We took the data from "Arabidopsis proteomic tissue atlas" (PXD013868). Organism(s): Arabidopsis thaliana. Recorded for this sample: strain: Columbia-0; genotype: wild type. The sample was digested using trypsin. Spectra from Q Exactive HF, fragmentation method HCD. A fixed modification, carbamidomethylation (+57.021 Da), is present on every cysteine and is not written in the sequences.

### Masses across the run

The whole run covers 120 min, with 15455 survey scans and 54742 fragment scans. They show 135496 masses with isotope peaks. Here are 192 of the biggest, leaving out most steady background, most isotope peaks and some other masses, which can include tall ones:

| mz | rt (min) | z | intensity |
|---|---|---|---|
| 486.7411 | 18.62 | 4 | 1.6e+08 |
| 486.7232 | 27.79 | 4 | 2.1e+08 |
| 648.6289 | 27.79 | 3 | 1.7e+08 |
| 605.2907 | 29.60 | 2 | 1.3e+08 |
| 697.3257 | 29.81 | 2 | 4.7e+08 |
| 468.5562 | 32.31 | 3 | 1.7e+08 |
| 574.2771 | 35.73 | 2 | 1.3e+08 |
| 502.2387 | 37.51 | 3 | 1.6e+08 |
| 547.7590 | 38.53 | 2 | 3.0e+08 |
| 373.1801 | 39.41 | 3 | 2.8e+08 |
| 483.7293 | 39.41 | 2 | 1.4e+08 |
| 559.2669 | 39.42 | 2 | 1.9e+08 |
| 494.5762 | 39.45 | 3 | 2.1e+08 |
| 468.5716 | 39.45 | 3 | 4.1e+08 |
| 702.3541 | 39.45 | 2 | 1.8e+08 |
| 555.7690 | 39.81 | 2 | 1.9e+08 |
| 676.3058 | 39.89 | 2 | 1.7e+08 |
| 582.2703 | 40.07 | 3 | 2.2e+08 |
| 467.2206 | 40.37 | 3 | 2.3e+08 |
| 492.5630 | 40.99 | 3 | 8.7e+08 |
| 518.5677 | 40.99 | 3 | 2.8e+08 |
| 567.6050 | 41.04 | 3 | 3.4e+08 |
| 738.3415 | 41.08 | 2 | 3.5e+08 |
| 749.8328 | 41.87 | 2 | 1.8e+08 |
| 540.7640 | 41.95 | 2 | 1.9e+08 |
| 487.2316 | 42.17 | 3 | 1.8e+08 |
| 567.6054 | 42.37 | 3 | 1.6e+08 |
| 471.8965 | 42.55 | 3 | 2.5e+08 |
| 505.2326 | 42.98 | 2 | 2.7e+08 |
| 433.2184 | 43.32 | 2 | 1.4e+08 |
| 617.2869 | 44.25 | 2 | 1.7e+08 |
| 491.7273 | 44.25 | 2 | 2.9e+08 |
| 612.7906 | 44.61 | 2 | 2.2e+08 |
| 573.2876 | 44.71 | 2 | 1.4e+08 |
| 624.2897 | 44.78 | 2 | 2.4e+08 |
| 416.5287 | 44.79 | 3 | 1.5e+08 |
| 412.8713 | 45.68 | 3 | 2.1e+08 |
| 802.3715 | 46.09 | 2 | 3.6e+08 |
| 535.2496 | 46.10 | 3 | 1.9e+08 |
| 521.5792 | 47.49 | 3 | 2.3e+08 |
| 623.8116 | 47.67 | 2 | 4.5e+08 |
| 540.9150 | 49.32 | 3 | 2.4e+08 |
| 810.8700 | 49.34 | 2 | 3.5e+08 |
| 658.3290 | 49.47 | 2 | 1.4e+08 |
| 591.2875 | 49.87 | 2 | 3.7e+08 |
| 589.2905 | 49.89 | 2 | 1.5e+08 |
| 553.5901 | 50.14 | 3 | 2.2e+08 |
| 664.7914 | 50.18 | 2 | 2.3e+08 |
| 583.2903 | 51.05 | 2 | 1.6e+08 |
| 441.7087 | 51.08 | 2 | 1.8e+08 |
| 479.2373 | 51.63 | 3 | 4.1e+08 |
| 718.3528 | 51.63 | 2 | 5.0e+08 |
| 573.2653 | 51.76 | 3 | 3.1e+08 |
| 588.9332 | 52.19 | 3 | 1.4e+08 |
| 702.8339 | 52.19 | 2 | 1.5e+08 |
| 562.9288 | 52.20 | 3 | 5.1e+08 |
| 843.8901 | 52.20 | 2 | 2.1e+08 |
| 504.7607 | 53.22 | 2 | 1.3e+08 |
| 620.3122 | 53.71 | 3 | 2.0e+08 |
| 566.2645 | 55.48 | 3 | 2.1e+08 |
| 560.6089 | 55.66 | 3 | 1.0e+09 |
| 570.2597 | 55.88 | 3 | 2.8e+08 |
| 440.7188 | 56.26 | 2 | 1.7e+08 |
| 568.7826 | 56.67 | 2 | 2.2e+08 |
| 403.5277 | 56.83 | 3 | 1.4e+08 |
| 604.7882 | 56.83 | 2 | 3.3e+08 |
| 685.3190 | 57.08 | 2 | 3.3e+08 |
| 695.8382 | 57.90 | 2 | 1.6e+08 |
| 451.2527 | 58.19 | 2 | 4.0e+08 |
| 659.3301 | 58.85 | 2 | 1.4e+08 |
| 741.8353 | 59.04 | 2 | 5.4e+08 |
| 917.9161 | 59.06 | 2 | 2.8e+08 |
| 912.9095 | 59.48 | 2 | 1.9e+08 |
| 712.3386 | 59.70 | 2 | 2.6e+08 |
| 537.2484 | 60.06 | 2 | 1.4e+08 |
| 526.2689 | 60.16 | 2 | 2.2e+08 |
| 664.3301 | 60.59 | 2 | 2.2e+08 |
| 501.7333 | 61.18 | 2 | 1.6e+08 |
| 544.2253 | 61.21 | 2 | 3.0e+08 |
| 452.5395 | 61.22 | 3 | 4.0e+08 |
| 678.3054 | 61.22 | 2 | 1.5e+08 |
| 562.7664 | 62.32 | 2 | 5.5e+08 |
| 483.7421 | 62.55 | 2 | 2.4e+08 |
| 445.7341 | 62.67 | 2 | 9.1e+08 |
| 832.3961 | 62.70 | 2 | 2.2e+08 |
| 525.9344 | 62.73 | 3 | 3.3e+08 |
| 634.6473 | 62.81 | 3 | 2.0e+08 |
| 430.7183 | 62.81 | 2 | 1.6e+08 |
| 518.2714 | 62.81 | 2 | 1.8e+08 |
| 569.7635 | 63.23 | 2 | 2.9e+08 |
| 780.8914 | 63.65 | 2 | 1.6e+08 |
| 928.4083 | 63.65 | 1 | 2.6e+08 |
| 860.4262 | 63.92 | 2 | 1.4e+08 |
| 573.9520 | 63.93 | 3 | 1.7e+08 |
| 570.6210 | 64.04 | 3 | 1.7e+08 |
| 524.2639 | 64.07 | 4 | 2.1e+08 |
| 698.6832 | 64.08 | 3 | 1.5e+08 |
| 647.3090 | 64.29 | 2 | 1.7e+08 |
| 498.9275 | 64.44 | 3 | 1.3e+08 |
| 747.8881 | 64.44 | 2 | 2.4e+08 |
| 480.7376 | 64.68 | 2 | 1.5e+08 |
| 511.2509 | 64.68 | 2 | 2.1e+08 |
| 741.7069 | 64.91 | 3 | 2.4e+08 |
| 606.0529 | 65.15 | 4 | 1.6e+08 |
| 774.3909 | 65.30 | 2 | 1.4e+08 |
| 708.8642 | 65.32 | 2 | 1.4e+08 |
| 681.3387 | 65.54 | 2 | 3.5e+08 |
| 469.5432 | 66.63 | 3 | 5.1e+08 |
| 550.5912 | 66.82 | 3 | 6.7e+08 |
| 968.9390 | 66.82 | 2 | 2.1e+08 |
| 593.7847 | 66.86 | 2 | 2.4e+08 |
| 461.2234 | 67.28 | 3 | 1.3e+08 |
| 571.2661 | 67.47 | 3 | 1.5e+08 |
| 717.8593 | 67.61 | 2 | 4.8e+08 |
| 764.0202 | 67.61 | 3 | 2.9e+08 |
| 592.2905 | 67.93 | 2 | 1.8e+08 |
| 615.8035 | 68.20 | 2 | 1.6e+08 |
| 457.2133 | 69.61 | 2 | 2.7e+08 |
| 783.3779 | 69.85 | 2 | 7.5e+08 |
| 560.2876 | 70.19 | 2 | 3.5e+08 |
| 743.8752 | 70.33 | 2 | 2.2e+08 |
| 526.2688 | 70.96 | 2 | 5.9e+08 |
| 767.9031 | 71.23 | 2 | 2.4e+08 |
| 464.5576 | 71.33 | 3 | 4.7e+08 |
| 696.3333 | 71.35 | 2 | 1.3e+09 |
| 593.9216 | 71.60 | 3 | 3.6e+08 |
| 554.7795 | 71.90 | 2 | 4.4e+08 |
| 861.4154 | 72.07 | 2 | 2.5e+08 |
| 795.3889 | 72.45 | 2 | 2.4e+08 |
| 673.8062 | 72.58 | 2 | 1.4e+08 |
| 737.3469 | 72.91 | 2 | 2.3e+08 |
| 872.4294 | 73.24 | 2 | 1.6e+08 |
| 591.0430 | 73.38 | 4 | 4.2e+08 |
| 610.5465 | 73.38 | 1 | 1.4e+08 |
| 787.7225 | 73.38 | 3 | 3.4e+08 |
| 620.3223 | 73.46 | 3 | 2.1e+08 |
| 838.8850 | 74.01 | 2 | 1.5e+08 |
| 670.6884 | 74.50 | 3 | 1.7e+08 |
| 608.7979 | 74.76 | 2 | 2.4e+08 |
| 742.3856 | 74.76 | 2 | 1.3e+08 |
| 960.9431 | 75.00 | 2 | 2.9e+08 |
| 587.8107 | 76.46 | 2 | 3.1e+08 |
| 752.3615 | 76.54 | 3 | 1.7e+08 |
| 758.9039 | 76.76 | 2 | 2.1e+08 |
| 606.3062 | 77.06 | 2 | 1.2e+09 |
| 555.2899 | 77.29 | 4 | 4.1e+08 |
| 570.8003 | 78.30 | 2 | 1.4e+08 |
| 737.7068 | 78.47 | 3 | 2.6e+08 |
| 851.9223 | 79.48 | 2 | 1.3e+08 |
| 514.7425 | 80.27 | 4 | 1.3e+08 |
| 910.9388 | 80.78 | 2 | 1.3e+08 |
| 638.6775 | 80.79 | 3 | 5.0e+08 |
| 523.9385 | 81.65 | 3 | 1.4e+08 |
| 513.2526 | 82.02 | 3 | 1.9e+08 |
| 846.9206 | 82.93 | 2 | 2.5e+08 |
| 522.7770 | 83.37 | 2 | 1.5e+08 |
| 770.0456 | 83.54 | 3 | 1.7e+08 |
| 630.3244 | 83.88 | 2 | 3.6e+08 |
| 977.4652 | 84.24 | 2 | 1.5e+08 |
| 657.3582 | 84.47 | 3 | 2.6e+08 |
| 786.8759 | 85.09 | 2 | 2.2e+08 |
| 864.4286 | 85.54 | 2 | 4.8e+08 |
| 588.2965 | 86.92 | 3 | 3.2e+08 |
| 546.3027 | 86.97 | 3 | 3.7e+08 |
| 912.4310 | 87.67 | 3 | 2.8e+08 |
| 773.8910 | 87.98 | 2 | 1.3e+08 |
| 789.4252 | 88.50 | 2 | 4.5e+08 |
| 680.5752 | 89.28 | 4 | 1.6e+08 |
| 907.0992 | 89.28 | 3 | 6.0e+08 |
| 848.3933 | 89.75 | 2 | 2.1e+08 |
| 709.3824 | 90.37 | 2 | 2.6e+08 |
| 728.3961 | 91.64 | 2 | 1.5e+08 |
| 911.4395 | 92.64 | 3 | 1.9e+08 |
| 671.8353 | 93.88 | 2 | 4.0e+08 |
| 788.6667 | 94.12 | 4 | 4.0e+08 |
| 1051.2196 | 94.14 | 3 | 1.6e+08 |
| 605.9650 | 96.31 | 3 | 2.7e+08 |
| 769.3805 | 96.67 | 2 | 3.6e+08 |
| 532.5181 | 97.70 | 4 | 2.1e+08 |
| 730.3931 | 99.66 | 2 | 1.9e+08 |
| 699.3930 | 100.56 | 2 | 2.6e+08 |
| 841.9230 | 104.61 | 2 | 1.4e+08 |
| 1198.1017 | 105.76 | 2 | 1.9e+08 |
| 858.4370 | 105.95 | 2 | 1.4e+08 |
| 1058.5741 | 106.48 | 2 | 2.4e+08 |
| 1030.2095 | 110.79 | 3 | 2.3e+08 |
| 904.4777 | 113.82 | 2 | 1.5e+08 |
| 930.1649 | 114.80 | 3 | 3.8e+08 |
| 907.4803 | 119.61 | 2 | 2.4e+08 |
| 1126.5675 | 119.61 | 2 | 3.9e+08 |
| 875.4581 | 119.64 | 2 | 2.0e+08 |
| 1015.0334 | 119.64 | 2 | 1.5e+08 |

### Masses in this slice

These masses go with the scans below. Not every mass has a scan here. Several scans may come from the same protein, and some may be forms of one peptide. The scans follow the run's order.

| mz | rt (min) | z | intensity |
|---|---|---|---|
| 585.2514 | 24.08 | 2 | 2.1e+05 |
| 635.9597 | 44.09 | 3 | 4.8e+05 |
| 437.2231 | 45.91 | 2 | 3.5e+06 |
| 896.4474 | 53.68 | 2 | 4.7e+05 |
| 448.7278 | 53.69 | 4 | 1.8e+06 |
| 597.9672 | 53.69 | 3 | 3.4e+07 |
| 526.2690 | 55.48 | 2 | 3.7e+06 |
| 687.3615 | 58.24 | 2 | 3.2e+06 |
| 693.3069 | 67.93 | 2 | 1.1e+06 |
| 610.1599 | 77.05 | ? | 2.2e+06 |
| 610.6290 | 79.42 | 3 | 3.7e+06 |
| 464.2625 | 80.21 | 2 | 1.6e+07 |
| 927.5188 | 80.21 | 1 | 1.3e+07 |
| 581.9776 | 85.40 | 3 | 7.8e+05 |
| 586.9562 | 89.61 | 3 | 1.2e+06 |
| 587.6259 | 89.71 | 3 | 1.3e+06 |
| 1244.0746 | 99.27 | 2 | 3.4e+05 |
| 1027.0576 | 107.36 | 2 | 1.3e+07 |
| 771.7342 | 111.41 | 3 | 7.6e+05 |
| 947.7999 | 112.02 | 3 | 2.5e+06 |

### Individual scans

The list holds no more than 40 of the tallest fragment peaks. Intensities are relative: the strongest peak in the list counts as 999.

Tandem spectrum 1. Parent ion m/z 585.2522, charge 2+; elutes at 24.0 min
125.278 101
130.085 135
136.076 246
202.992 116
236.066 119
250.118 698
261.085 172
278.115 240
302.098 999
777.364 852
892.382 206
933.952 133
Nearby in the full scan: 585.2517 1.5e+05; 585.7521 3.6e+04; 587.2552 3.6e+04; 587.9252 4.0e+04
Matched peaks:
mz,ion
130.085,y1-NH3
136.076,Y immonium
250.118,a2
261.085,b2-NH3
278.115,b2
777.364,y7
892.382,y8
Putative peptide: NYDPSETSEK - 0.60; else something else - 0.40
Protein: G-type lectin S-receptor-like serine/threonine-protein kinase SD2-5 (SD25, Q8RWZ5), if the peptide is right

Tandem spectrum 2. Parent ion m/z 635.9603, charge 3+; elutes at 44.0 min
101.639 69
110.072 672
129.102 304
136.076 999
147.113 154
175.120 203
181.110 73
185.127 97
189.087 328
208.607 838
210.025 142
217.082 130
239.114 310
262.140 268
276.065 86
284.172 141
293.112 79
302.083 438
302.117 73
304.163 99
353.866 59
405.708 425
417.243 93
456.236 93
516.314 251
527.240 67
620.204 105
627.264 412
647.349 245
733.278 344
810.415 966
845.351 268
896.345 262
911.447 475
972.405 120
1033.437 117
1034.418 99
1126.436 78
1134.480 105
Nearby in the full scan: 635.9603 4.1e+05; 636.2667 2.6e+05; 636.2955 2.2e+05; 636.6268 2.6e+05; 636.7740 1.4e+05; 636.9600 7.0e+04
Matched peaks:
mz,ion
110.072,H immonium
129.102,y1-H2O
136.076,Y immonium
147.113,y1
276.065,int(CD)
284.172,y2
293.112,int(EY)
405.708,y7^2+
456.236,y8^2+
733.278,b6
810.415,y7
896.345,b7
911.447,y8
Putative peptide: ICDSQEYVTPSDNIHK - 0.90
Protein: Nuclear pore complex protein NUP205 (NUP205, F4KBW6)

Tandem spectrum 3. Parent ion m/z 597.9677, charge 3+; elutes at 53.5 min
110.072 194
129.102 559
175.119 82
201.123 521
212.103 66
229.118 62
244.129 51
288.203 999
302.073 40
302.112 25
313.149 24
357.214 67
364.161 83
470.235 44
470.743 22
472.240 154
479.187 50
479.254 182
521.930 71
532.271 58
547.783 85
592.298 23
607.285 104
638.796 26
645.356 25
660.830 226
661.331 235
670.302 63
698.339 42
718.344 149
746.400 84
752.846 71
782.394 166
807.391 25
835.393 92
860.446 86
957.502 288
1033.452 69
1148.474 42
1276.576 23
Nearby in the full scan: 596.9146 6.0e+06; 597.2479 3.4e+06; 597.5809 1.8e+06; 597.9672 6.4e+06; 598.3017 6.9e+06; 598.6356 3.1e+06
Matched peaks:
mz,ion
110.072,H immonium
175.119,y1
201.123,a2
212.103,int(PN)
229.118,b2
244.129,int(KD)
288.203,y2
313.149,int(PNT)
357.214,b3
364.161,int(PEH)
470.743,y8-NH3^2+
472.240,b4
479.187,int(DPEH)
479.254,y8^2+
521.930,y13^3+
532.271,y4
547.783,y9^2+
645.356,y5
660.830,y11^2+
661.331,y11^2+ iso1
670.302,int(PNTLED)
698.339,b6
718.344,y12^2+
746.400,y6
752.846,b13^2+
782.394,y13^2+
835.393,b7
860.446,y7
957.502,y8
Putative peptide: DIKDPEHPNTLEDLR - 0.99
Protein: Protein AE7 (AE7, Q9C9G6)

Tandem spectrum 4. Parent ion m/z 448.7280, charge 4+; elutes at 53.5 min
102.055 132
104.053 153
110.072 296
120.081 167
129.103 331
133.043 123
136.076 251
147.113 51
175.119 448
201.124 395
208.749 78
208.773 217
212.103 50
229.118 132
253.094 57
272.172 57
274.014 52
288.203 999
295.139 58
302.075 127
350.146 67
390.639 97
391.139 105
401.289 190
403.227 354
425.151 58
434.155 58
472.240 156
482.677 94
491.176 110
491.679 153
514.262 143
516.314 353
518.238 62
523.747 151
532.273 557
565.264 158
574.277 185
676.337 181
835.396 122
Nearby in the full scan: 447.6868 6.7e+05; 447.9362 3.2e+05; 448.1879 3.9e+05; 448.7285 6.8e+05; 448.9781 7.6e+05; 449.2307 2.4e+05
The same neutral mass as scan 3, at another charge and at about the same time. The peaks in common include scan 3's b2, b4, b7, y1, y2 and y4.
Matched peaks:
mz,ion
102.055,E immonium
110.072,H immonium
175.119,y1
201.124,a2
212.103,int(PN)
229.118,b2
288.203,y2
403.227,y3
472.240,b4
514.262,y4-H2O
523.747,b9^2+
532.273,y4
565.264,b10-H2O^2+
574.277,b10^2+
835.396,b7
Putative peptide: DIKDPEHPNTLEDLR - 0.99
Protein: Protein AE7 (AE7, Q9C9G6)

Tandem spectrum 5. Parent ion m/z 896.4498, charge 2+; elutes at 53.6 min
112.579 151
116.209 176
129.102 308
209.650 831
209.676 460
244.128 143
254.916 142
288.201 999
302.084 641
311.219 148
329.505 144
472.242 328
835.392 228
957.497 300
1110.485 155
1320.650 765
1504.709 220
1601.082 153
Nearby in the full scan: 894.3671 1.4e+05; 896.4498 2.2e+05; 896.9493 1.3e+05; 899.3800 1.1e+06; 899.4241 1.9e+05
Same neutral mass as scan 4, at another charge and at about the same time. Recurring here: scan 4's b4, b7 and y2.
Matched peaks:
mz,ion
244.128,int(KD)
288.201,y2
472.242,b4
835.392,b7
957.497,y8
1320.650,y11
Putative peptide: DIKDPEHPNTLEDLR - 0.60; else something else - 0.40
Protein: Protein AE7 (AE7, Q9C9G6), if the peptide is right

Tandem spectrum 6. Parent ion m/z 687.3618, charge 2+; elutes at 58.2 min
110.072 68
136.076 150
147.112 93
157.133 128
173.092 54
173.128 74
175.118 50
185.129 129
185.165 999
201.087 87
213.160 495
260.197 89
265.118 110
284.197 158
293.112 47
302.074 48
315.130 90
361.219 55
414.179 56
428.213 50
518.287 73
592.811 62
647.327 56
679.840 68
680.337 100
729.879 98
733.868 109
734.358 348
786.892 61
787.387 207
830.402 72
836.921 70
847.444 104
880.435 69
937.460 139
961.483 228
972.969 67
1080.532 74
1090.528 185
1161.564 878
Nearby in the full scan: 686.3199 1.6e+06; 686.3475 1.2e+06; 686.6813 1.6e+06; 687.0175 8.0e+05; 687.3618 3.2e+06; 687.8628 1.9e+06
Matched peaks:
mz,ion
147.112,y1
157.133,int(IA-CO)
173.092,int(AE-CO)
185.129,int(IA)
185.165,a2
201.087,int(AE)
213.160,b2
260.197,y2
284.197,b3
315.130,int(AEN)
428.213,int(IAEN)
518.287,y4
647.327,y5
734.358,y6
847.444,y7
961.483,y8
1090.528,y9
1161.564,y10
Putative peptide: VIAENLSEEEIK - 0.99
Protein: Calcium-dependent protein kinase 29 (CPK29, Q8RWL2)

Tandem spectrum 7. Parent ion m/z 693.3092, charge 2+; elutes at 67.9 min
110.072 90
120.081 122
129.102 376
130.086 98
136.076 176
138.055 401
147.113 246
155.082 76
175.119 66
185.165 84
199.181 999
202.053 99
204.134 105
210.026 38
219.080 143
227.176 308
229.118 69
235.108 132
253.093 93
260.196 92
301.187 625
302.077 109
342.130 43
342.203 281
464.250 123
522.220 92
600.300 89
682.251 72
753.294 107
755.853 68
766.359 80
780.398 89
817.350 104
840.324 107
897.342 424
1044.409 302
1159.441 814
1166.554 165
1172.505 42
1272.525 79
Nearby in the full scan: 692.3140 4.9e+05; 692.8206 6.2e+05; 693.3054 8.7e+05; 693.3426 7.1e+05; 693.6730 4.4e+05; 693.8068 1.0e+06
Matched peaks:
mz,ion
120.081,F immonium
129.102,y1-H2O
130.086,y1-NH3
147.113,y1
199.181,a2
227.176,b2
229.118,int(ID)
342.203,b3
522.220,y4
682.251,y5
753.294,y6
840.324,y7
897.342,y8
1044.409,y9
1159.441,y10
1272.525,y11
Putative peptide: IIDFGSACMEDK - 0.99
Protein: Dual specificity protein kinase YAK1 homolog (YAK1, Q8RWH3)

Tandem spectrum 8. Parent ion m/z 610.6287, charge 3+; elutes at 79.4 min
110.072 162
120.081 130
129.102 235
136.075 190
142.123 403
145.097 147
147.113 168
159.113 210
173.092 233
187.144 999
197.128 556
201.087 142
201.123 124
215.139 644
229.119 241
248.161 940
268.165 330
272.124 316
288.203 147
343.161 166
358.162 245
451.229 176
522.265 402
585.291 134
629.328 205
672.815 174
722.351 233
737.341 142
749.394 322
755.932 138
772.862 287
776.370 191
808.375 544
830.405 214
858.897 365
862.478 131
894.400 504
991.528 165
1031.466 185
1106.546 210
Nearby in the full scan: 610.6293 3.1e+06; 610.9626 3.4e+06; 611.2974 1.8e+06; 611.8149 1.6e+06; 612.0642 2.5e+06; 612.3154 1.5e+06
Matched peaks:
mz,ion
110.072,H immonium
129.102,y1-H2O
147.113,y1
173.092,y3-H2O^2+
187.144,a2
197.128,b2-H2O
201.087,int(AE)
215.139,b2
248.161,y2
268.165,b3-H2O
272.124,int(AAE)
343.161,int(AAEA)
672.815,y11^2+
737.341,y12^2+
772.862,y13^2+
776.370,y14-CH4SO^2+
808.375,y14^2+
830.405,y7-CH4SO
858.897,y15^2+
894.400,y7
1031.466,y8
Putative peptide: ITAAEALEHPWM[Oxidation]TDTK - 0.99
Protein: Calcium-dependent protein kinase 29 (CPK29, Q8RWL2)
Further peaks fit a co-eluting peptide: IDELNIAFER [z=2] - b2 229.119, b3 358.162, y3 451.229, y4 522.265, b5 585.291, y6 749.394, y7 862.478, y8 991.528, y9 1106.546

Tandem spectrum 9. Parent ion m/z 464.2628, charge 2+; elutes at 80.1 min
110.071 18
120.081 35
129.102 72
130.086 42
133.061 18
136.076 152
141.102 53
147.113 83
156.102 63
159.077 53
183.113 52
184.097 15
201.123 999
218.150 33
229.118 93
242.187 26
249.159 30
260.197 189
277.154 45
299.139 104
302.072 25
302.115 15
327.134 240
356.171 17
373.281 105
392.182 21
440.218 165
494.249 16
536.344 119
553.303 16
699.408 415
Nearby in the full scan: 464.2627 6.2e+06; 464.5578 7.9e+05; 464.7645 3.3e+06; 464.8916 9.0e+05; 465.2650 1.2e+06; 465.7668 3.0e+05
Matched peaks:
mz,ion
129.102,y1-H2O
130.086,y1-NH3
136.076,Y immonium
147.113,y1
201.123,a2
229.118,b2
242.187,y2-H2O
249.159,int(IY-CO)
260.197,y2
277.154,int(IY)
299.139,int(YY-CO)
327.134,int(YY)
373.281,y3
392.182,b3
440.218,int(IYY)
536.344,y4
553.303,int(IYYI)
699.408,y5
Putative peptide: DIYYILK - 0.90; else DIYYLLK - 0.10
The I/L forms fit the peaks equally well.
Protein: Nuclear pore complex protein NUP205 (NUP205, F4KBW6)

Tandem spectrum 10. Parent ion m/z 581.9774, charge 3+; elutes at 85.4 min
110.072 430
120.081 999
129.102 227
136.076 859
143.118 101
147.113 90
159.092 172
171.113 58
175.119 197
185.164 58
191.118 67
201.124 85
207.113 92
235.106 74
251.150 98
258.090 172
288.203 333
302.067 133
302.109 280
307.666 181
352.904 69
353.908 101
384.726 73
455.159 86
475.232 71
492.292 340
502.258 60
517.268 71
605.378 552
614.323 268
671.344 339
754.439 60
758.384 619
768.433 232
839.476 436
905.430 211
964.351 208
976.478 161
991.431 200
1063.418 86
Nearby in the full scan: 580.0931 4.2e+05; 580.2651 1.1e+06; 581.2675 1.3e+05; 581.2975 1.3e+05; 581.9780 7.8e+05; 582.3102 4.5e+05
Matched peaks:
mz,ion
110.072,H immonium
120.081,F immonium
136.076,Y immonium
175.119,y1
207.113,int(YA-CO)
235.106,int(YA)
251.150,b2
288.203,y2
307.666,y5^2+
384.726,b6^2+
492.292,b4
517.268,y4
605.378,b5
614.323,y5
671.344,y6
758.384,y7
768.433,b6
839.476,b7
905.430,y8
976.478,y9
Putative peptide: HLIQLYAFSGPNDLR - 0.99
Protein: Topless-related protein 3 (TPR3, Q84JM4)

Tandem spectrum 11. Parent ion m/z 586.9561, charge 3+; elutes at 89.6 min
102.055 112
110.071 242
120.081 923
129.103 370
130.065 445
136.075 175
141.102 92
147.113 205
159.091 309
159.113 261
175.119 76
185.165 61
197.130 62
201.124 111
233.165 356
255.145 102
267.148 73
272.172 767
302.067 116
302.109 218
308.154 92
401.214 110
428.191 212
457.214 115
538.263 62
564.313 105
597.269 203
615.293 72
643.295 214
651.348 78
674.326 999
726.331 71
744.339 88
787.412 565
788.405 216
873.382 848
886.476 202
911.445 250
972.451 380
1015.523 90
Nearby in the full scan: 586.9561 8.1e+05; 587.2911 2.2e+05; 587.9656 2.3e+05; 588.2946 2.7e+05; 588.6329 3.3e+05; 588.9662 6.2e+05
Matched peaks:
mz,ion
102.055,E immonium
159.091,W immonium
175.119,y1
201.124,int(LS)
255.145,y2-NH3
272.172,y2
401.214,y3
428.191,b7-H2O^2+
457.214,b4
643.295,b5
674.326,y5
726.331,b6-H2O
744.339,b6
787.412,y6
873.382,b7
886.476,y7
972.451,b8
1015.523,y8
Putative peptide: RGDQWTEVLSWEPR - 0.99
Protein: Probable prolyl 4-hydroxylase 3 (P4H3, Q9LN20)

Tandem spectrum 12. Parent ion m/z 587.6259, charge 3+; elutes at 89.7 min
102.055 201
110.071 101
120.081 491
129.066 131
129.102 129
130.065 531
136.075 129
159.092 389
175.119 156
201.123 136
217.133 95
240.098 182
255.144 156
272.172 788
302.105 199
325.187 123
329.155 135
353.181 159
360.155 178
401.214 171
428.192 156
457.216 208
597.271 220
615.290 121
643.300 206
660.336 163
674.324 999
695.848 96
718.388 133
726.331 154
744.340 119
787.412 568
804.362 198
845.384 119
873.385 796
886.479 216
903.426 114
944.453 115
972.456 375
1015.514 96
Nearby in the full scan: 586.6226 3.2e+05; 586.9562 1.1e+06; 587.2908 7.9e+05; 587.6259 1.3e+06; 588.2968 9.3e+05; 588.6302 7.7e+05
Matched peaks:
mz,ion
102.055,E immonium
159.092,W immonium
175.119,y1
201.123,int(LS)
255.144,y2-NH3
272.172,y2
329.155,b3
401.214,y3
428.192,b7-H2O^2+
457.216,b4
643.300,b5
674.324,y5
726.331,b6-H2O
744.340,b6
787.412,y6
845.384,a7
873.385,b7
886.479,y7
944.453,a8
972.456,b8
1015.514,y8
Putative peptide: RGDQWTEVLSWEPR at M+2 - 0.99
Protein: Probable prolyl 4-hydroxylase 3 (P4H3, Q9LN20)

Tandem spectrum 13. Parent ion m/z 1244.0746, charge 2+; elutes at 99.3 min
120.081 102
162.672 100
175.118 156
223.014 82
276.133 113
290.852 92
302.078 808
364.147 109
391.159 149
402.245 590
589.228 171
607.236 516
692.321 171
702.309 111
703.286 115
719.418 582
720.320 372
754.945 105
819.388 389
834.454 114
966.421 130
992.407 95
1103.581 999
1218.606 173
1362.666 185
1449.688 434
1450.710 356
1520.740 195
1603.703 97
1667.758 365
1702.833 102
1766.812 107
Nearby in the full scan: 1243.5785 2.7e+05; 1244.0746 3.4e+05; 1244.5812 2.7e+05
Matched peaks:
mz,ion
120.081,F immonium
175.118,y1
276.133,int(FQ)
364.147,b3
391.159,int(DFQ)
402.245,y4
589.228,b5-H2O
607.236,b5
692.321,a6
702.309,b6-H2O
703.286,b6-NH3
719.418,y7
720.320,b6
819.388,b7
834.454,y8
966.421,b8
1103.581,y11
1218.606,y12
1362.666,y14
1449.688,y15
1520.740,y16
1667.758,y17
1702.833,y18-CH4SO
1766.812,y18
Putative peptide: TDFQDIVM[Oxidation]ASGSDPTADGFIGGIR at M+1 - 0.99
Protein: Nuclear pore complex protein NUP205 (NUP205, F4KBW6)

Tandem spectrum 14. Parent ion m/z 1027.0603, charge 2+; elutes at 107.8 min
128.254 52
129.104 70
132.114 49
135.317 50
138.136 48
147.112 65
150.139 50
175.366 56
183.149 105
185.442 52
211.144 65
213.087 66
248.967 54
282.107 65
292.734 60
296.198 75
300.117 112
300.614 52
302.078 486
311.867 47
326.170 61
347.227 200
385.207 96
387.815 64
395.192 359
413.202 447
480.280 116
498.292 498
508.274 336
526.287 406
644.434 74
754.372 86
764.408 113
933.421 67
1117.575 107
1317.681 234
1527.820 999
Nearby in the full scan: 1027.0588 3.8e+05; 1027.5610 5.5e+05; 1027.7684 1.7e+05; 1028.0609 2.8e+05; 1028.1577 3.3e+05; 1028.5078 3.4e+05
Matched peaks:
mz,ion
129.104,y1-H2O
147.112,y1
183.149,a2
211.144,b2
213.087,int(PD)
282.107,int(PDS-H2O)
300.117,int(PDS)
326.170,b3
347.227,y3
385.207,a4
395.192,b4-H2O
413.202,b4
498.292,a5
508.274,b5-H2O
526.287,b5
644.434,y6
764.408,y14^2+
1117.575,y10
1317.681,y12
1527.820,y14
Putative peptide: LPDSLPISLDDQDIAISLK - 0.99
Protein: Nuclear pore complex protein NUP205 (NUP205, F4KBW6)

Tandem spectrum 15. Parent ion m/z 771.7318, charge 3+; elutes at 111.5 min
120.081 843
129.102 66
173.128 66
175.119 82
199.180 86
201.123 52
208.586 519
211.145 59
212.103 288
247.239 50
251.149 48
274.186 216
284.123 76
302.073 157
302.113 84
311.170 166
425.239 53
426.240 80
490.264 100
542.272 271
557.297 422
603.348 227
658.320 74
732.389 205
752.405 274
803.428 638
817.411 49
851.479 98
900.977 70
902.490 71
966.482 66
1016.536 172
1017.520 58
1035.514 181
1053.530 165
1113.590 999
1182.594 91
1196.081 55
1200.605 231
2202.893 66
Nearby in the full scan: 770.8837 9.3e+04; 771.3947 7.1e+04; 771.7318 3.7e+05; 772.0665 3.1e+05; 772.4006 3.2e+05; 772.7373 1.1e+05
Matched peaks:
mz,ion
120.081,F immonium
173.128,int(LS-CO)
175.119,y1
201.123,int(LS)
211.145,int(PL)
212.103,int(PN)
251.149,b2
274.186,y2
311.170,int(PNV)
425.239,int(PLVD)
426.240,b8^2+
490.264,y4
542.272,b5
557.297,y10^2+
603.348,y5
732.389,y6
752.405,b7
803.428,y7
851.479,b8
902.490,y8
1016.536,y9
1035.514,b10-H2O
1053.530,b10
1113.590,y10
1182.594,b11-H2O
1200.605,b11
Putative peptide: LHSGFPLVDSFPNVAELSEVR - 0.99
Protein: Nuclear pore complex protein NUP205 (NUP205, F4KBW6)

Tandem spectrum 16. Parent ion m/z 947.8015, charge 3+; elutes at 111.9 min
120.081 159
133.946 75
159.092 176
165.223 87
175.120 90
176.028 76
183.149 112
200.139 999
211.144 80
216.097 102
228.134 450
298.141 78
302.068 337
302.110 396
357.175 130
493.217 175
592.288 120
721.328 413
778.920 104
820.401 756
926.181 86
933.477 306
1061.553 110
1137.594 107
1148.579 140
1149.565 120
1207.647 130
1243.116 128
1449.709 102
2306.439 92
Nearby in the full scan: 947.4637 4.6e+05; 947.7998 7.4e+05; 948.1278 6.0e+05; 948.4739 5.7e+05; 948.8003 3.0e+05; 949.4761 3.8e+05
Matched peaks:
mz,ion
159.092,W immonium
175.120,y1
200.139,a2
216.097,int(SQ)
228.134,b2
357.175,b3
493.217,y4
592.288,y5
721.328,y6
820.401,y7
933.477,y8
1061.553,y9
1148.579,y10
1449.709,b13
Putative peptide: NLEEQAAQLHMLAGWSQIVEVSACR at M+1 - 0.90
Protein: Nuclear pore complex protein NUP205 (NUP205, F4KBW6)

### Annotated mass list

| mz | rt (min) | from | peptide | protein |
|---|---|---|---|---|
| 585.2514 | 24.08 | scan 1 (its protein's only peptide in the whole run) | NYDPSETSEK (uncertain) | SD25, if the peptide is right (rests on one peptide) |
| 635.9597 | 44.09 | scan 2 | ICDSQEYVTPSDNIHK | NUP205 |
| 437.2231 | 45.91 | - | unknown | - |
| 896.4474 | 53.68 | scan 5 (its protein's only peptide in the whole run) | DIKDPEHPNTLEDLR (uncertain) | AE7, if the peptide is right (rests on one peptide) |
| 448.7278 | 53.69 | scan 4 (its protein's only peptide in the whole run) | DIKDPEHPNTLEDLR | AE7 (rests on one peptide) |
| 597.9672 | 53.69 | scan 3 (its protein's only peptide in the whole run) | DIKDPEHPNTLEDLR | AE7 (rests on one peptide) |
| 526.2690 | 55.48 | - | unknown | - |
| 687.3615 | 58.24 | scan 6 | VIAENLSEEEIK | CPK29 |
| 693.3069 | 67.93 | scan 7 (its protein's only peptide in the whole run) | IIDFGSACMEDK | YAK1 (rests on one peptide) |
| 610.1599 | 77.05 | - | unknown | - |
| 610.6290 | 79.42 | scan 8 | ITAAEALEHPWM[Oxidation]TDTK | CPK29 |
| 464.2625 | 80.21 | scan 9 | DIYYILK | NUP205 |
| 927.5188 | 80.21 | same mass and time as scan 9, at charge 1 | DIYYILK | NUP205 |
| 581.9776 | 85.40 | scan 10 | HLIQLYAFSGPNDLR | TPR3 |
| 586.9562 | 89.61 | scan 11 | RGDQWTEVLSWEPR | P4H3 |
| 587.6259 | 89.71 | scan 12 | RGDQWTEVLSWEPR at M+2 | P4H3 |
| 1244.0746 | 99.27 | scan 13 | TDFQDIVM[Oxidation]ASGSDPTADGFIGGIR at M+1 | NUP205 |
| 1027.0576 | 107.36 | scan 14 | LPDSLPISLDDQDIAISLK | NUP205 |
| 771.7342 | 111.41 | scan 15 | LHSGFPLVDSFPNVAELSEVR | NUP205 |
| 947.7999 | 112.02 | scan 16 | NLEEQAAQLHMLAGWSQIVEVSACR at M+1 | NUP205 |

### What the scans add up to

- Scans 2, 9, 13, 14, 15 and 16: 6 peptides of Nuclear pore complex protein NUP205 (NUP205, F4KBW6). These scans cover residues 64-82, 236-242, 294-317, 1157-1177, 1193-1217 and 1717-1732 of its 1838 residues.
- Scans 6 and 8: 2 peptides of Calcium-dependent protein kinase 29 (CPK29, Q8RWL2). These scans cover residues 332-347 and 377-388 of its 534 residues.